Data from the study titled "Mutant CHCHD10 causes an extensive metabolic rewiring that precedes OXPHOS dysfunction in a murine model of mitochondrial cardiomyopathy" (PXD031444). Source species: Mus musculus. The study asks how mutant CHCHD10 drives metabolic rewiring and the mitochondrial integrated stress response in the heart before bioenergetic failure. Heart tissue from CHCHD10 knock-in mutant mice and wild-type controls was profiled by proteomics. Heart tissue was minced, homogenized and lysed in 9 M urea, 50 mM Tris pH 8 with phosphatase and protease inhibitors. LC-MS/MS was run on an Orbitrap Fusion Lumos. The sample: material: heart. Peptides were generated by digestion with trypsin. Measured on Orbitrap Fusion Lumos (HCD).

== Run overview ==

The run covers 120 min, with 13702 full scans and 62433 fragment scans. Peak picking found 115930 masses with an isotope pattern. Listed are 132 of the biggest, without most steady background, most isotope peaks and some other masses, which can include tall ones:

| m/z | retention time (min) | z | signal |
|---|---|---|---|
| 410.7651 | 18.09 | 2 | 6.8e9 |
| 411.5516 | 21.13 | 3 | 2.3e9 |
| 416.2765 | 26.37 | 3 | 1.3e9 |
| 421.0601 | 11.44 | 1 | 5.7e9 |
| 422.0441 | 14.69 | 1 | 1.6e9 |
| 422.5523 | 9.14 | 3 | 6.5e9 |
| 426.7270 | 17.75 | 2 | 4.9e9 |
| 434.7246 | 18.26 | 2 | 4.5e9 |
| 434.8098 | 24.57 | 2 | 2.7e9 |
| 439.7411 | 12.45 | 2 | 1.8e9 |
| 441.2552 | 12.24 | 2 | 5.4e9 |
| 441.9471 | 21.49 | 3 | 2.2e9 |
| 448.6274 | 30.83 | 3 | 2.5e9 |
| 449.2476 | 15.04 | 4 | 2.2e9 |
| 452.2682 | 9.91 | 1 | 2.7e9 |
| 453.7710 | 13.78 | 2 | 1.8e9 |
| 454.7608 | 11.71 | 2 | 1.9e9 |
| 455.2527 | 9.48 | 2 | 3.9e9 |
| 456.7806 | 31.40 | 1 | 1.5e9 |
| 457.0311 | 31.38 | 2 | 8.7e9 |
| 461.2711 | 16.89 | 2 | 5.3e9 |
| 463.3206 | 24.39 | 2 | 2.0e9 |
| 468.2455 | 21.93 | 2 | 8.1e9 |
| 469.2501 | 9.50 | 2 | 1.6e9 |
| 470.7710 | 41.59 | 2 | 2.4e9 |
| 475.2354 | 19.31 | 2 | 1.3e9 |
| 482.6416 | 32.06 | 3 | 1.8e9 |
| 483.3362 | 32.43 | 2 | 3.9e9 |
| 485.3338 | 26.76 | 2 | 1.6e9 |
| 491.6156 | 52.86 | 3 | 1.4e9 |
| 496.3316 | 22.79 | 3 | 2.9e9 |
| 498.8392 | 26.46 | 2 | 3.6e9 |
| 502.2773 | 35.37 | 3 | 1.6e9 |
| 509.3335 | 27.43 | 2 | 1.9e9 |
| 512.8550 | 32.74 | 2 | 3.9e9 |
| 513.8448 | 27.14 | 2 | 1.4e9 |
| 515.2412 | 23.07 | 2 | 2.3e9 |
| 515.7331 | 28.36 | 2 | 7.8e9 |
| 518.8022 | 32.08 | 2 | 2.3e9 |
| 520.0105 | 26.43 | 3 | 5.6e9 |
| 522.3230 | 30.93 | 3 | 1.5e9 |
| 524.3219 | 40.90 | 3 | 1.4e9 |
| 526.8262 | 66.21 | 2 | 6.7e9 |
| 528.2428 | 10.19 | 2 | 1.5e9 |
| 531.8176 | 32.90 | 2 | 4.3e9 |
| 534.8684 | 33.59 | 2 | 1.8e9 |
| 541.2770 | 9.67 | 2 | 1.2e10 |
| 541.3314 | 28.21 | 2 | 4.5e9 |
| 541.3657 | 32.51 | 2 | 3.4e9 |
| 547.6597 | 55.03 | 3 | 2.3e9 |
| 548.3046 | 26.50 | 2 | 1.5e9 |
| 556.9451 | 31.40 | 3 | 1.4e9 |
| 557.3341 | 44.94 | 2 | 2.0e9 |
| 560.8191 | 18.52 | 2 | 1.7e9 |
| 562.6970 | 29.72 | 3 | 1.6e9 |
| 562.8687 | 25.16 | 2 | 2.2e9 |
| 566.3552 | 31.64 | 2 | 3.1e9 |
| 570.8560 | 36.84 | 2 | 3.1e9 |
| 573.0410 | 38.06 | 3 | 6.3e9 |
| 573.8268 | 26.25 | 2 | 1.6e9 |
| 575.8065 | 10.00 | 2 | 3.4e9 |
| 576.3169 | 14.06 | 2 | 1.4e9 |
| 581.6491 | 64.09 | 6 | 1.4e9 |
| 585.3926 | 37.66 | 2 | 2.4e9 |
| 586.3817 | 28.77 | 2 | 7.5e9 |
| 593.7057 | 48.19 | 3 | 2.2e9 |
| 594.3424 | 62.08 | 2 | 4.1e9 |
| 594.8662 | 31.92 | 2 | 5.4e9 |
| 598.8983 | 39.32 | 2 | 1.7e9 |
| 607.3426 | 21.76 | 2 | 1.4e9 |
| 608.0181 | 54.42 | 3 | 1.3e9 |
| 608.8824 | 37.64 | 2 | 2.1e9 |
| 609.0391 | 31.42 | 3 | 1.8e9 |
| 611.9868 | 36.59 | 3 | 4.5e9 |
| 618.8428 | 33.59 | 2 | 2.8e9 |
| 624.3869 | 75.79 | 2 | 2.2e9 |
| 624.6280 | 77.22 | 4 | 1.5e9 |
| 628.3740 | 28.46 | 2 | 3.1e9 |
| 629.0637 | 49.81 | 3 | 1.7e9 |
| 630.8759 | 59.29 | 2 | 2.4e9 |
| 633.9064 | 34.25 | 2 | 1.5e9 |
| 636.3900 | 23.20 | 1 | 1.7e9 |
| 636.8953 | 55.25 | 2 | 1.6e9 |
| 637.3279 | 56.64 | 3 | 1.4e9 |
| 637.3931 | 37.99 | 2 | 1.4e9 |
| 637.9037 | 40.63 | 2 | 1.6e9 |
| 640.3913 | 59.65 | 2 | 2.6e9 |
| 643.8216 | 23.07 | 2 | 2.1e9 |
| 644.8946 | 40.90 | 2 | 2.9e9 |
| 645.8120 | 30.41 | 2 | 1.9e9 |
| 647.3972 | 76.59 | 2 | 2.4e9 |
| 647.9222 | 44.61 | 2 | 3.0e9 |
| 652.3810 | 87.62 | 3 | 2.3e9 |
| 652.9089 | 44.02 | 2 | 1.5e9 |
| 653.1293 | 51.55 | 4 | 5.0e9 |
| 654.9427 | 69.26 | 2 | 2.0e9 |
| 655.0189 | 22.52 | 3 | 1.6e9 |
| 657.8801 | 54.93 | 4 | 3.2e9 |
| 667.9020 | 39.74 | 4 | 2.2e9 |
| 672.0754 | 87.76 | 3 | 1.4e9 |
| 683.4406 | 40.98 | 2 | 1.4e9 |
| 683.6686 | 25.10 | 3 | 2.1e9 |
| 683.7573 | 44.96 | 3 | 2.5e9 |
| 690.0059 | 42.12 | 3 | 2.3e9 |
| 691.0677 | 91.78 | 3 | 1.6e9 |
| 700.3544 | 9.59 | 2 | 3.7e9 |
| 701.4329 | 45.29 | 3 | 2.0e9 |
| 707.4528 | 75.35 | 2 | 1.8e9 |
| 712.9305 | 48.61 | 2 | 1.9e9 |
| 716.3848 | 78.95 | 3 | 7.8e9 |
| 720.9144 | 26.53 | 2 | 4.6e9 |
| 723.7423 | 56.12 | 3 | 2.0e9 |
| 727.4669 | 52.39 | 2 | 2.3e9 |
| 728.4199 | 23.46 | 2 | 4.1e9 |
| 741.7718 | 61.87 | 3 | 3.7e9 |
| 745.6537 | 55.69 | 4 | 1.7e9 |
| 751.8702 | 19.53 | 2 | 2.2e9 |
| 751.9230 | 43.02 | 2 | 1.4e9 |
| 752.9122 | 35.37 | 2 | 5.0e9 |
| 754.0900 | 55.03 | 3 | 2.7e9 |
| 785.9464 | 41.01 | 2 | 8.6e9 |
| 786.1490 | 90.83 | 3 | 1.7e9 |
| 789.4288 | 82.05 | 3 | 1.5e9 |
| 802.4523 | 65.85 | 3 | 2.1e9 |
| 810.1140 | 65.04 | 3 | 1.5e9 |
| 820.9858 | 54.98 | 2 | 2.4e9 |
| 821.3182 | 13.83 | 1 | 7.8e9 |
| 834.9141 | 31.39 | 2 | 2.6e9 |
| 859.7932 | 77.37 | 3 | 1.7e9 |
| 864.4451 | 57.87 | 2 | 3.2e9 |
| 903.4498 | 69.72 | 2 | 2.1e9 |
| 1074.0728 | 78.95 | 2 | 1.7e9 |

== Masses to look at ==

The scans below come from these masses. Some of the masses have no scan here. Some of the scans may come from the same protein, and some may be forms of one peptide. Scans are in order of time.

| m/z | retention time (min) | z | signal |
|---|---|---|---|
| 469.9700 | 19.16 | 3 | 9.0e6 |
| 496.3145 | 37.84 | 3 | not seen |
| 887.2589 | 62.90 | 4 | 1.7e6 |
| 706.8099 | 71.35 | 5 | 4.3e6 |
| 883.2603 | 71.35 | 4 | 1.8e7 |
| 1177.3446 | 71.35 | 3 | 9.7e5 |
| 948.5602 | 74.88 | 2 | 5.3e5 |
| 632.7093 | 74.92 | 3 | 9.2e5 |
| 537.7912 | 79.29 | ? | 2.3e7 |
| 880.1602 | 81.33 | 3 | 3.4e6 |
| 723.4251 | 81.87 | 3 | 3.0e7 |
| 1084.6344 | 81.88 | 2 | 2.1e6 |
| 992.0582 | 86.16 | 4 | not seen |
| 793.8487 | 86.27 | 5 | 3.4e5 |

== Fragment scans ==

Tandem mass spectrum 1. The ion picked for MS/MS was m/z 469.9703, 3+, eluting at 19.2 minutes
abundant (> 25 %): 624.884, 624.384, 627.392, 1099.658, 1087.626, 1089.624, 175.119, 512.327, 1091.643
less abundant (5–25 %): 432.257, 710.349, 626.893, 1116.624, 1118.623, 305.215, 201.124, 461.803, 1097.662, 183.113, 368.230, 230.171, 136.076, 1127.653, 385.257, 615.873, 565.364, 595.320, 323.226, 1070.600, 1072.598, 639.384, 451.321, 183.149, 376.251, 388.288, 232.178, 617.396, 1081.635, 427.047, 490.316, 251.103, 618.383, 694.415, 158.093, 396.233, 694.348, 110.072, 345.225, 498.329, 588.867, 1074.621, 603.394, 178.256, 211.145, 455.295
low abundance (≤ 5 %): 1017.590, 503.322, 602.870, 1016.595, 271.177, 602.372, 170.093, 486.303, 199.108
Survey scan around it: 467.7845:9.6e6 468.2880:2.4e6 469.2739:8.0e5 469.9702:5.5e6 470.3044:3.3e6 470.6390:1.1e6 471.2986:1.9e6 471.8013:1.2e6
Leading candidate: (tmtpro)-ANK(tmtpro)TPIR
ID confidence: 45%
Other contenders: (tmtpro)-ANK(tmtpro)TPLR 45%
Leucine and isoleucine cannot be told apart here.
Peak identities for the leading candidate:
y1-NH3 158.093
y1 175.119
y2-NH3 271.177
whole tag 305.215
y3-NH3 368.230
b1 376.251
y3 385.257
b3^2+ 461.803
y4 486.303
b4-H2O^2+ 503.322
b4^2+ 512.327
b6^2+ 617.396

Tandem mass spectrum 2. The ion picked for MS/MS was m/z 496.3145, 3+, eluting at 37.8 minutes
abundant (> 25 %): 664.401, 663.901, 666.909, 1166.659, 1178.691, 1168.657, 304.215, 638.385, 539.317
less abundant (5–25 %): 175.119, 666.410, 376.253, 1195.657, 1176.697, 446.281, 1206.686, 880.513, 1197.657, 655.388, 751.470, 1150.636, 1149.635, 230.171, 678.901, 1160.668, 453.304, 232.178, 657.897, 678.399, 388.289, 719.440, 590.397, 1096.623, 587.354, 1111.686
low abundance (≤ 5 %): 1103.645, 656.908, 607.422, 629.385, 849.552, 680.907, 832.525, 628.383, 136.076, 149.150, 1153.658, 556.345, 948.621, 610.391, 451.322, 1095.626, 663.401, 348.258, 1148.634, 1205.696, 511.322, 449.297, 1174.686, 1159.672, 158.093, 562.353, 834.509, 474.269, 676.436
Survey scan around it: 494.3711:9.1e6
Leading candidate: (tmtpro)-AYVLEK(tmtpro)R
ID confidence: 99%
Other contenders: none in contention
Peak identities:
immonium Y 136.076
y1-NH3 158.093
y1 175.119
y2^2+ 304.215
a1 348.258
b1 376.253
a2 511.322
b2 539.317
y6^2+ 556.345
y2-NH3 590.397
y2 607.422
a3 610.391
b3 638.385
b6^2+ 656.908
y3-NH3 719.440
b4 751.470
y4-NH3 832.525
y4 849.552
b5 880.513
y5 948.621
y6 1111.686

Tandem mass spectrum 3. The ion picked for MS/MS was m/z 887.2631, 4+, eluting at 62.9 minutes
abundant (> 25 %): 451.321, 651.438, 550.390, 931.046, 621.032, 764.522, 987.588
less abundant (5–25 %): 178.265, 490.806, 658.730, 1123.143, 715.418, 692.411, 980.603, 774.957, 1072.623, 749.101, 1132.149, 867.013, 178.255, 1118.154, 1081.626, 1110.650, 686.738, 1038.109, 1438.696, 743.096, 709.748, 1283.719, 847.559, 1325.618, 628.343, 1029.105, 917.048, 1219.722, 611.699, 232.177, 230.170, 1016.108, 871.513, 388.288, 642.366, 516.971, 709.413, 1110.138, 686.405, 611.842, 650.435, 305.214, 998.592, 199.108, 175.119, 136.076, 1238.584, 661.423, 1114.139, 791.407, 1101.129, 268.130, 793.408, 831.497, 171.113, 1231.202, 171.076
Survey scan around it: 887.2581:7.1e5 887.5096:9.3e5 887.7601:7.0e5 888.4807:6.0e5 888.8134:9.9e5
Leading candidate: (tmtpro)-AGK(tmtpro)DIRPSDIAQITSTPTSSM(ox)LTVK(tmtpro)
ID confidence: 90%
Other contenders: none in contention
Peak identities:
int TP-CO 171.113
int TP 199.108
whole tag 305.214
y1 451.321
b4^2+ 490.806
b9^3+ 516.971
y2 550.390
b12^3+ 621.032
y9^2+ 642.366
y3 651.438
b13^3+ 658.730
int K(tmtpro)DI 661.423
b14^3+ 692.411
y4 764.522
b9^2+ 774.957
b10^2+ 831.497
b3-H2O 847.559
b11^2+ 867.013
b12^2+ 931.046
b4 980.603
b13^2+ 987.588
y6 998.592
b14-H2O^2+ 1029.105
b14^2+ 1038.109
b15-H2O^2+ 1072.623
b15^2+ 1081.626
b16-H2O^2+ 1123.143
b16^2+ 1132.149
y9-CH4SO 1219.722
b18^2+ 1231.202
y9 1283.719

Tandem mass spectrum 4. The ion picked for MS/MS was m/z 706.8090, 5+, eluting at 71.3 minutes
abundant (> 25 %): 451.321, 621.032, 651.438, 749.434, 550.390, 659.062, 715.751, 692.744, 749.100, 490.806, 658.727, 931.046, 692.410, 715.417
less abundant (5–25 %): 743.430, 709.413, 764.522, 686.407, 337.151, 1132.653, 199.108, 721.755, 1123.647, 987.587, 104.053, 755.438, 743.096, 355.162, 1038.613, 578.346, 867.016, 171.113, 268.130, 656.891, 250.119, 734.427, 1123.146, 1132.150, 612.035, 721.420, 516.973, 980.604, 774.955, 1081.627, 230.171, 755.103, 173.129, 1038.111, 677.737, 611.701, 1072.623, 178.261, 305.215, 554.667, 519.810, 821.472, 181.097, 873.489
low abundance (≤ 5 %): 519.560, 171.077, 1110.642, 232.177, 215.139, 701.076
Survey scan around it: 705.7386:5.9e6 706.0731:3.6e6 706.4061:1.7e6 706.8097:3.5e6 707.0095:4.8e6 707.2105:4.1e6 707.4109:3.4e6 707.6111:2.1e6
Relative to scan 3, the neutral mass is about 16.01 Da lighter. Recurring here: that scan's b14^2+, b14^3+, b15^2+, b16^2+, y1, y2, y3 and y4.
Leading candidate: (tmtpro)-AGK(tmtpro)DIRPSDIAQITSTPTSSMLTVK(tmtpro)
ID confidence: 99%
Other contenders: none in contention
Peak identities:
immonium M 104.053
int TP-CO 171.113
int TP-H2O 181.097
int TP 199.108
int IT 215.139
whole tag 305.215
y1 451.321
b4^2+ 490.806
b9^3+ 516.973
y2 550.390
b10^3+ 554.667
b11^3+ 578.346
b12^3+ 621.032
y3 651.438
b13^3+ 658.727
b13^3+ iso1 659.062
b14^3+ 692.410
b14^3+ iso1 692.744
b15^3+ 721.420
b15^3+ iso1 721.755
b16^3+ 755.103
b16^3+ iso1 755.438
y4 764.522
b9^2+ 774.955
b11^2+ 867.016
b12^2+ 931.046
b4 980.604
b13^2+ 987.587
b14^2+ 1038.111
b14^2+ iso1 1038.613
b15-H2O^2+ 1072.623
b15^2+ 1081.627
b16-H2O^2+ 1123.146
b16-NH3^2+ 1123.647
b16^2+ 1132.150
b16^2+ iso1 1132.653

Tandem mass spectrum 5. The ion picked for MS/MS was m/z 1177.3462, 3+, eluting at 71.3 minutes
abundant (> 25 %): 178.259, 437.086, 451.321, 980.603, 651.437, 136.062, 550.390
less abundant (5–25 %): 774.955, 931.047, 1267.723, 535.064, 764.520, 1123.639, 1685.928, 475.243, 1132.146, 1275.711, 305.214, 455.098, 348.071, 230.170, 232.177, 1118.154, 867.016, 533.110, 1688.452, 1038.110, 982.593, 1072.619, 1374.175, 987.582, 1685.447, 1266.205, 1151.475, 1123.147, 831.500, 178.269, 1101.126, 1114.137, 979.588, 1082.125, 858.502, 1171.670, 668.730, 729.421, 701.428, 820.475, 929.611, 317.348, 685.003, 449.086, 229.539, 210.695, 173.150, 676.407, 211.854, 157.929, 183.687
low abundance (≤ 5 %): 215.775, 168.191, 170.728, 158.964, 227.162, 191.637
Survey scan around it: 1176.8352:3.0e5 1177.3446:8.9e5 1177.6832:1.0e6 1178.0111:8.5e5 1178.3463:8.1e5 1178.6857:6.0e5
The same neutral mass as scan 4, in a different charge state and at about the same time. The peaks in common include that scan's b12^2+, b13^2+, b14^2+, b16^2+, y1, y2, y3 and y4.
Leading candidate: (tmtpro)-AGK(tmtpro)DIRPSDIAQITSTPTSSMLTVK(tmtpro)
ID confidence: 99%
Other contenders: none in contention
Peak identities:
whole tag 305.214
y1 451.321
y2 550.390
y3 651.437
y4 764.520
b9^2+ 774.955
b10^2+ 831.500
b11-NH3^2+ 858.502
b11^2+ 867.016
b12^2+ 931.047
b4 980.603
y6 982.593
b13^2+ 987.582
b14^2+ 1038.110
b15-H2O^2+ 1072.619
b16-H2O^2+ 1123.147
b16-NH3^2+ 1123.639
b16^2+ 1132.146
parent-NH3^3+ 1171.670
b19-NH3^2+ 1266.205
y9 1267.723
y21^2+ 1275.711

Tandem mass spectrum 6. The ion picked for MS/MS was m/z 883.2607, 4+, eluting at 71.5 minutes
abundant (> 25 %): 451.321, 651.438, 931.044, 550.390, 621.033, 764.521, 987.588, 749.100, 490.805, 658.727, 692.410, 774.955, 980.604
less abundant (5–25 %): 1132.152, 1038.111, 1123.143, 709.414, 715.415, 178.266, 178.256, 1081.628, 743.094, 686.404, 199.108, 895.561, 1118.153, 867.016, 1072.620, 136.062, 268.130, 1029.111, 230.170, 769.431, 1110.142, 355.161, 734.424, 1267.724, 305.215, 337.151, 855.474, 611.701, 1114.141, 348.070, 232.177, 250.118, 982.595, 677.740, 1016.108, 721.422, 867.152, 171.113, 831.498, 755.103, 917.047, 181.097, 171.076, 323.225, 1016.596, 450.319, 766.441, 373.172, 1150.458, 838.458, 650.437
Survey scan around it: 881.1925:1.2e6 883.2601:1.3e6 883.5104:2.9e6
The same neutral mass as scan 5, at another charge and at about the same time. The peaks in common include scan 5's b14^2+, b16^2+, y1, y2, y3, y4, y6 and y9.
Leading candidate: (tmtpro)-AGK(tmtpro)DIRPSDIAQITSTPTSSMLTVK(tmtpro)
ID confidence: 99%
Other contenders: none in contention
Peak identities:
int TP-CO 171.113
int TP-H2O 181.097
int TP 199.108
whole tag 305.215
int PTSS 373.172
y1 451.321
b4^2+ 490.805
y2 550.390
b12^3+ 621.033
y3 651.438
b13^3+ 658.727
b14^3+ 692.410
b15^3+ 721.422
b16^3+ 755.103
y4 764.521
b9-NH3^2+ 766.441
b9^2+ 774.955
b10^2+ 831.498
b11^2+ 867.016
y5 895.561
b12^2+ 931.044
b4 980.604
y6 982.595
b13^2+ 987.588
b14-H2O^2+ 1029.111
b14^2+ 1038.111
b15-H2O^2+ 1072.620
b15^2+ 1081.628
b16-H2O^2+ 1123.143
b16^2+ 1132.152
y9 1267.724

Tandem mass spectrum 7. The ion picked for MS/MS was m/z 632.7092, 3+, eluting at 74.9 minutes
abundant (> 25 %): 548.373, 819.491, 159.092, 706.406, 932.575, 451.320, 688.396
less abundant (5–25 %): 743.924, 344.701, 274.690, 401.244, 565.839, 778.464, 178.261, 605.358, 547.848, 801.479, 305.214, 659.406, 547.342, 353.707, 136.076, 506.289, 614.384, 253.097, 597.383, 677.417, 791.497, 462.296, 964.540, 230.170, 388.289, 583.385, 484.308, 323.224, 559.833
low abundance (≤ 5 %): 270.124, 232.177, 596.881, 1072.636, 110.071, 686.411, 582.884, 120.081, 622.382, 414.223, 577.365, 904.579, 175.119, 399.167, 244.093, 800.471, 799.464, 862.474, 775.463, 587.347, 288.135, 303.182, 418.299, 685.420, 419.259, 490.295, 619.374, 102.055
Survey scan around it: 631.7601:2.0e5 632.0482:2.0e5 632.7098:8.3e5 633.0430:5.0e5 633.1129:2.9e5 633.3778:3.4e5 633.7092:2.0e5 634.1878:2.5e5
Leading candidate: (tmtpro)-NSVTLIWTEPK(tmtpro)
ID confidence: 99%
Other contenders: none in contention
Peak identities:
immonium E 102.055
immonium W 159.092
int WT-H2O 270.124
y2^2+ 274.690
int WT 288.135
whole tag 305.214
b1 419.259
y1 451.320
b2 506.289
y2 548.373
a3 577.365
b3-H2O 587.347
b3 605.358
y3-H2O 659.406
y3 677.417
b4-H2O 688.396
b4 706.406
y4 778.464
a5 791.497
b5-H2O 801.479
b5 819.491
a6 904.579
b6 932.575
y5 964.540

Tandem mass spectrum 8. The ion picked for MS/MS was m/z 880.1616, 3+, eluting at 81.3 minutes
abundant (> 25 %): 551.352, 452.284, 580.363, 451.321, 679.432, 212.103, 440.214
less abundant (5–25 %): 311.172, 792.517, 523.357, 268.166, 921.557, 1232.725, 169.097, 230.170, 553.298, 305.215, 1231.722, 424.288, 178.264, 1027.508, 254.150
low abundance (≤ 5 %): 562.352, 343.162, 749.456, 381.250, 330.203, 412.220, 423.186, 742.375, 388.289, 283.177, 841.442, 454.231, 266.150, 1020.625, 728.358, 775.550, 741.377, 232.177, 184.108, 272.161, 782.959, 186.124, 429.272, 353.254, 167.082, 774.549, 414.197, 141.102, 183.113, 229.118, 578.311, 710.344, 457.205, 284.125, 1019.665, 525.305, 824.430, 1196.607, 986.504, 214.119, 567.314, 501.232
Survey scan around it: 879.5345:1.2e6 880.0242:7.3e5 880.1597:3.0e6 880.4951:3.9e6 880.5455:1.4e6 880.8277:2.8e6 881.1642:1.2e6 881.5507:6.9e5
Leading candidate: ISAINDAGVGEPAVIPNVEIVEK(tmtpro)
ID confidence: 99%
Other contenders: none in contention
Peak identities:
int PA-CO 141.102
int PA 169.097
b2-H2O 183.113
int PN-CO 184.108
int NV-CO 186.124
int PN 212.103
int NV 214.119
int VE 229.118
b3-H2O 254.150
int PAV 268.166
b3 272.161
int GEP 284.125
whole tag 305.215
int PNV 311.172
int IND 343.162
int PAVI 381.250
int AIND 414.197
int PNVE 440.214
y1 451.321
int PNVEI 553.298
y2-H2O 562.352
y2 580.363
y3 679.432
b8 742.375
y4 792.517
b9 841.442
y5 921.557
y6 1020.625
b11 1027.508
y8 1231.722
y8 iso1 1232.725

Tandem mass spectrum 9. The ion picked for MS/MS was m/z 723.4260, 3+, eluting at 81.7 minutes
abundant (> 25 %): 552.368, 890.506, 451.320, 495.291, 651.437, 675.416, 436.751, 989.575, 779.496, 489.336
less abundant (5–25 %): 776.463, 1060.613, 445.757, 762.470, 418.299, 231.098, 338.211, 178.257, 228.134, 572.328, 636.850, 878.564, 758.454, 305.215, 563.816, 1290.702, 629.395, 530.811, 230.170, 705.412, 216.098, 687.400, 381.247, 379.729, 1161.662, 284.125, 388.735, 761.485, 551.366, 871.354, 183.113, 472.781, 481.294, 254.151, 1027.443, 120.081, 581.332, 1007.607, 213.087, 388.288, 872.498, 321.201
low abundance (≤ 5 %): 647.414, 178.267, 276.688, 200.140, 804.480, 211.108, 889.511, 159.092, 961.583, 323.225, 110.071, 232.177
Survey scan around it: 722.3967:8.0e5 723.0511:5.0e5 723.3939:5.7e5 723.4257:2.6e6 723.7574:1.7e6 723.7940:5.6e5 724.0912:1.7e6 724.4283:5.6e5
Leading candidate: (tmtpro)-LAWTNVATEVQVTK(tmtpro)
ID confidence: 99%
Other contenders: none in contention
Peak identities:
immonium W 159.092
int VQ-CO 200.140
int TE-H2O 213.087
int TN 216.098
int VQ 228.134
int TE 231.098
y2^2+ 276.688
whole tag 305.215
y4-H2O^2+ 381.247
b1 418.299
y1 451.320
b2 489.336
y2 552.368
a3 647.414
y3 651.437
b3 675.416
b4-H2O 758.454
y4-H2O 761.485
y4-NH3 762.470
b4 776.463
y4 779.496
b5-H2O 872.498
y5 878.564
b5 890.506
a6 961.583
b6 989.575
y6 1007.607
b7 1060.613
b8 1161.662
b9 1290.702

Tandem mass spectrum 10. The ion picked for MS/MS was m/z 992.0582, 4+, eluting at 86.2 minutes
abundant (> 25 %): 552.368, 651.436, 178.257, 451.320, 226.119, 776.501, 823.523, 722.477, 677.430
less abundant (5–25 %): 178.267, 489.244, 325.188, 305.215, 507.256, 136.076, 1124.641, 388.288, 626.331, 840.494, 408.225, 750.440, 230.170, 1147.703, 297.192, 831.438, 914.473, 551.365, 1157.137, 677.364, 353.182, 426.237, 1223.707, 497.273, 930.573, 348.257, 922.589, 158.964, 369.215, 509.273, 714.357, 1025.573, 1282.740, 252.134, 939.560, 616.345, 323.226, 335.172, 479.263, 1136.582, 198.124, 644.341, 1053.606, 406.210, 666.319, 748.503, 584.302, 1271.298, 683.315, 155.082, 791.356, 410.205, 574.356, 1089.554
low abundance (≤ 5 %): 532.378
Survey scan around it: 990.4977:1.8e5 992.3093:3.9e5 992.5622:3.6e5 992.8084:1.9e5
Leading candidate: YGVGPGITSASVVANYPFK(tmtpro)VPGPPGTPQVTAVTK(tmtpro)
ID confidence: 90%
Other contenders: none in contention
Peak identities:
immonium Y 136.076
int PGP 252.134
whole tag 305.215
int PQV 325.188
int PPGT 353.182
int PGIT 369.215
int PGPPG 406.210
int TPQV 426.237
y1 451.320
int PQVTA 497.273
int PGPPGT 507.256
y2 552.368
y8^2+ 574.356
a7 616.345
b7-H2O 626.331
b7 644.341
y3 651.436
int PFK(tmtpro) 677.430
y4 722.477
y12^2+ 750.440
int PFK(tmtpro)V 776.501
y5 823.523
int YPFK(tmtpro) 840.494
y6 922.589
int PFK(tmtpro)VPG 930.573
b12 1089.554
y8 1147.703

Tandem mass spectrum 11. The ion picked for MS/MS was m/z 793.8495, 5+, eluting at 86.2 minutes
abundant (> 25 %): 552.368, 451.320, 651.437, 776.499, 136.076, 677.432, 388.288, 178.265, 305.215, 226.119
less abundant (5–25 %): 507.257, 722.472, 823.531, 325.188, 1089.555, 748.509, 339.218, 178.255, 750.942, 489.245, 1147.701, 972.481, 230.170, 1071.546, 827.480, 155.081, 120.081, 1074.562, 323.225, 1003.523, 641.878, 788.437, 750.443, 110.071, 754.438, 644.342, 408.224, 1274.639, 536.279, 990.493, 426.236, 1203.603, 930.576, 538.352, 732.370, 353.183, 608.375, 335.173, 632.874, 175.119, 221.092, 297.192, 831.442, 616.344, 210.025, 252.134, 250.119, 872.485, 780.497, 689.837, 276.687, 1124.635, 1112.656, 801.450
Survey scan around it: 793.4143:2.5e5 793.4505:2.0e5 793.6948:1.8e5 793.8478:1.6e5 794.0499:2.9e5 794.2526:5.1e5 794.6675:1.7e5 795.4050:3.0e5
Same neutral mass as scan 10, in a different charge state and at about the same time. Shared peaks include that scan's b7, b12, y1, y2, y3, y4, y8 and y12^2+.
Leading candidate: YGVGPGITSASVVANYPFK(tmtpro)VPGPPGTPQVTAVTK(tmtpro)
ID confidence: 90%
Other contenders: none in contention
Peak identities:
immonium F 120.081
immonium Y 136.076
int GP 155.081
b2 221.092
int PQ 226.119
int PGP 252.134
y2^2+ 276.687
whole tag 305.215
int PQV 325.188
int PPGT 353.183
int TPQV 426.236
y1 451.320
int PGPPGT 507.257
y2 552.368
a7 616.344
b7 644.342
y3 651.437
int PFK(tmtpro) 677.432
y4 722.472
y12^2+ 750.443
y12^2+ iso1 750.942
int PFK(tmtpro)V 776.499
y14^2+ 827.480
int PFK(tmtpro)VPG 930.576
b11-H2O 972.481
b11 990.493
b12-H2O 1071.546
b12 1089.555
y8 1147.701

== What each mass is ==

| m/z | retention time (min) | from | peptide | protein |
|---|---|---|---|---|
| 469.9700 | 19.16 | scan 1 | (tmtpro)-ANK(tmtpro)TPIR (I or L uncertain) | Ttn (or a close relative) |
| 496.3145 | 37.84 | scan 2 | (tmtpro)-AYVLEK(tmtpro)R | Ttn |
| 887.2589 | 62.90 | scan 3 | (tmtpro)-AGK(tmtpro)DIRPSDIAQITSTPTSSM(ox)LTVK(tmtpro) | Ttn |
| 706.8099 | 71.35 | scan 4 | (tmtpro)-AGK(tmtpro)DIRPSDIAQITSTPTSSMLTVK(tmtpro) | Ttn |
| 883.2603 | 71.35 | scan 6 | (tmtpro)-AGK(tmtpro)DIRPSDIAQITSTPTSSMLTVK(tmtpro) | Ttn |
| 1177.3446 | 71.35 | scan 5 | (tmtpro)-AGK(tmtpro)DIRPSDIAQITSTPTSSMLTVK(tmtpro) | Ttn |
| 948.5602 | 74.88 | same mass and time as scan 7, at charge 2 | (tmtpro)-NSVTLIWTEPK(tmtpro) | Ttn |
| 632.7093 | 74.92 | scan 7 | (tmtpro)-NSVTLIWTEPK(tmtpro) | Ttn |
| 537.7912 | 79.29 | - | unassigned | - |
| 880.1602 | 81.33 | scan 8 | ISAINDAGVGEPAVIPNVEIVEK(tmtpro) | Ttn |
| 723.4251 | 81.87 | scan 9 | (tmtpro)-LAWTNVATEVQVTK(tmtpro) | Ttn |
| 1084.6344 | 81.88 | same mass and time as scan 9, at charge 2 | (tmtpro)-LAWTNVATEVQVTK(tmtpro) | Ttn |
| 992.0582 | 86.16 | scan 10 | YGVGPGITSASVVANYPFK(tmtpro)VPGPPGTPQVTAVTK(tmtpro) | Ttn |
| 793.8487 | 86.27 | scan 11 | YGVGPGITSASVVANYPFK(tmtpro)VPGPPGTPQVTAVTK(tmtpro) | Ttn |

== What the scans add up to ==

- Scans 1, 2, 3, 4, 5, 6, 7, 8, 9, 10 and 11: 7 peptides of Titin (Ttn, A2ASS6). These scans cover residues 22014-22020, 22077-22087, 22205-22229, 22295-22301, 22537-22559, 23028-23061 and 23389-23402 of its 35213 residues. 1 of the peptides could also come from a close relative.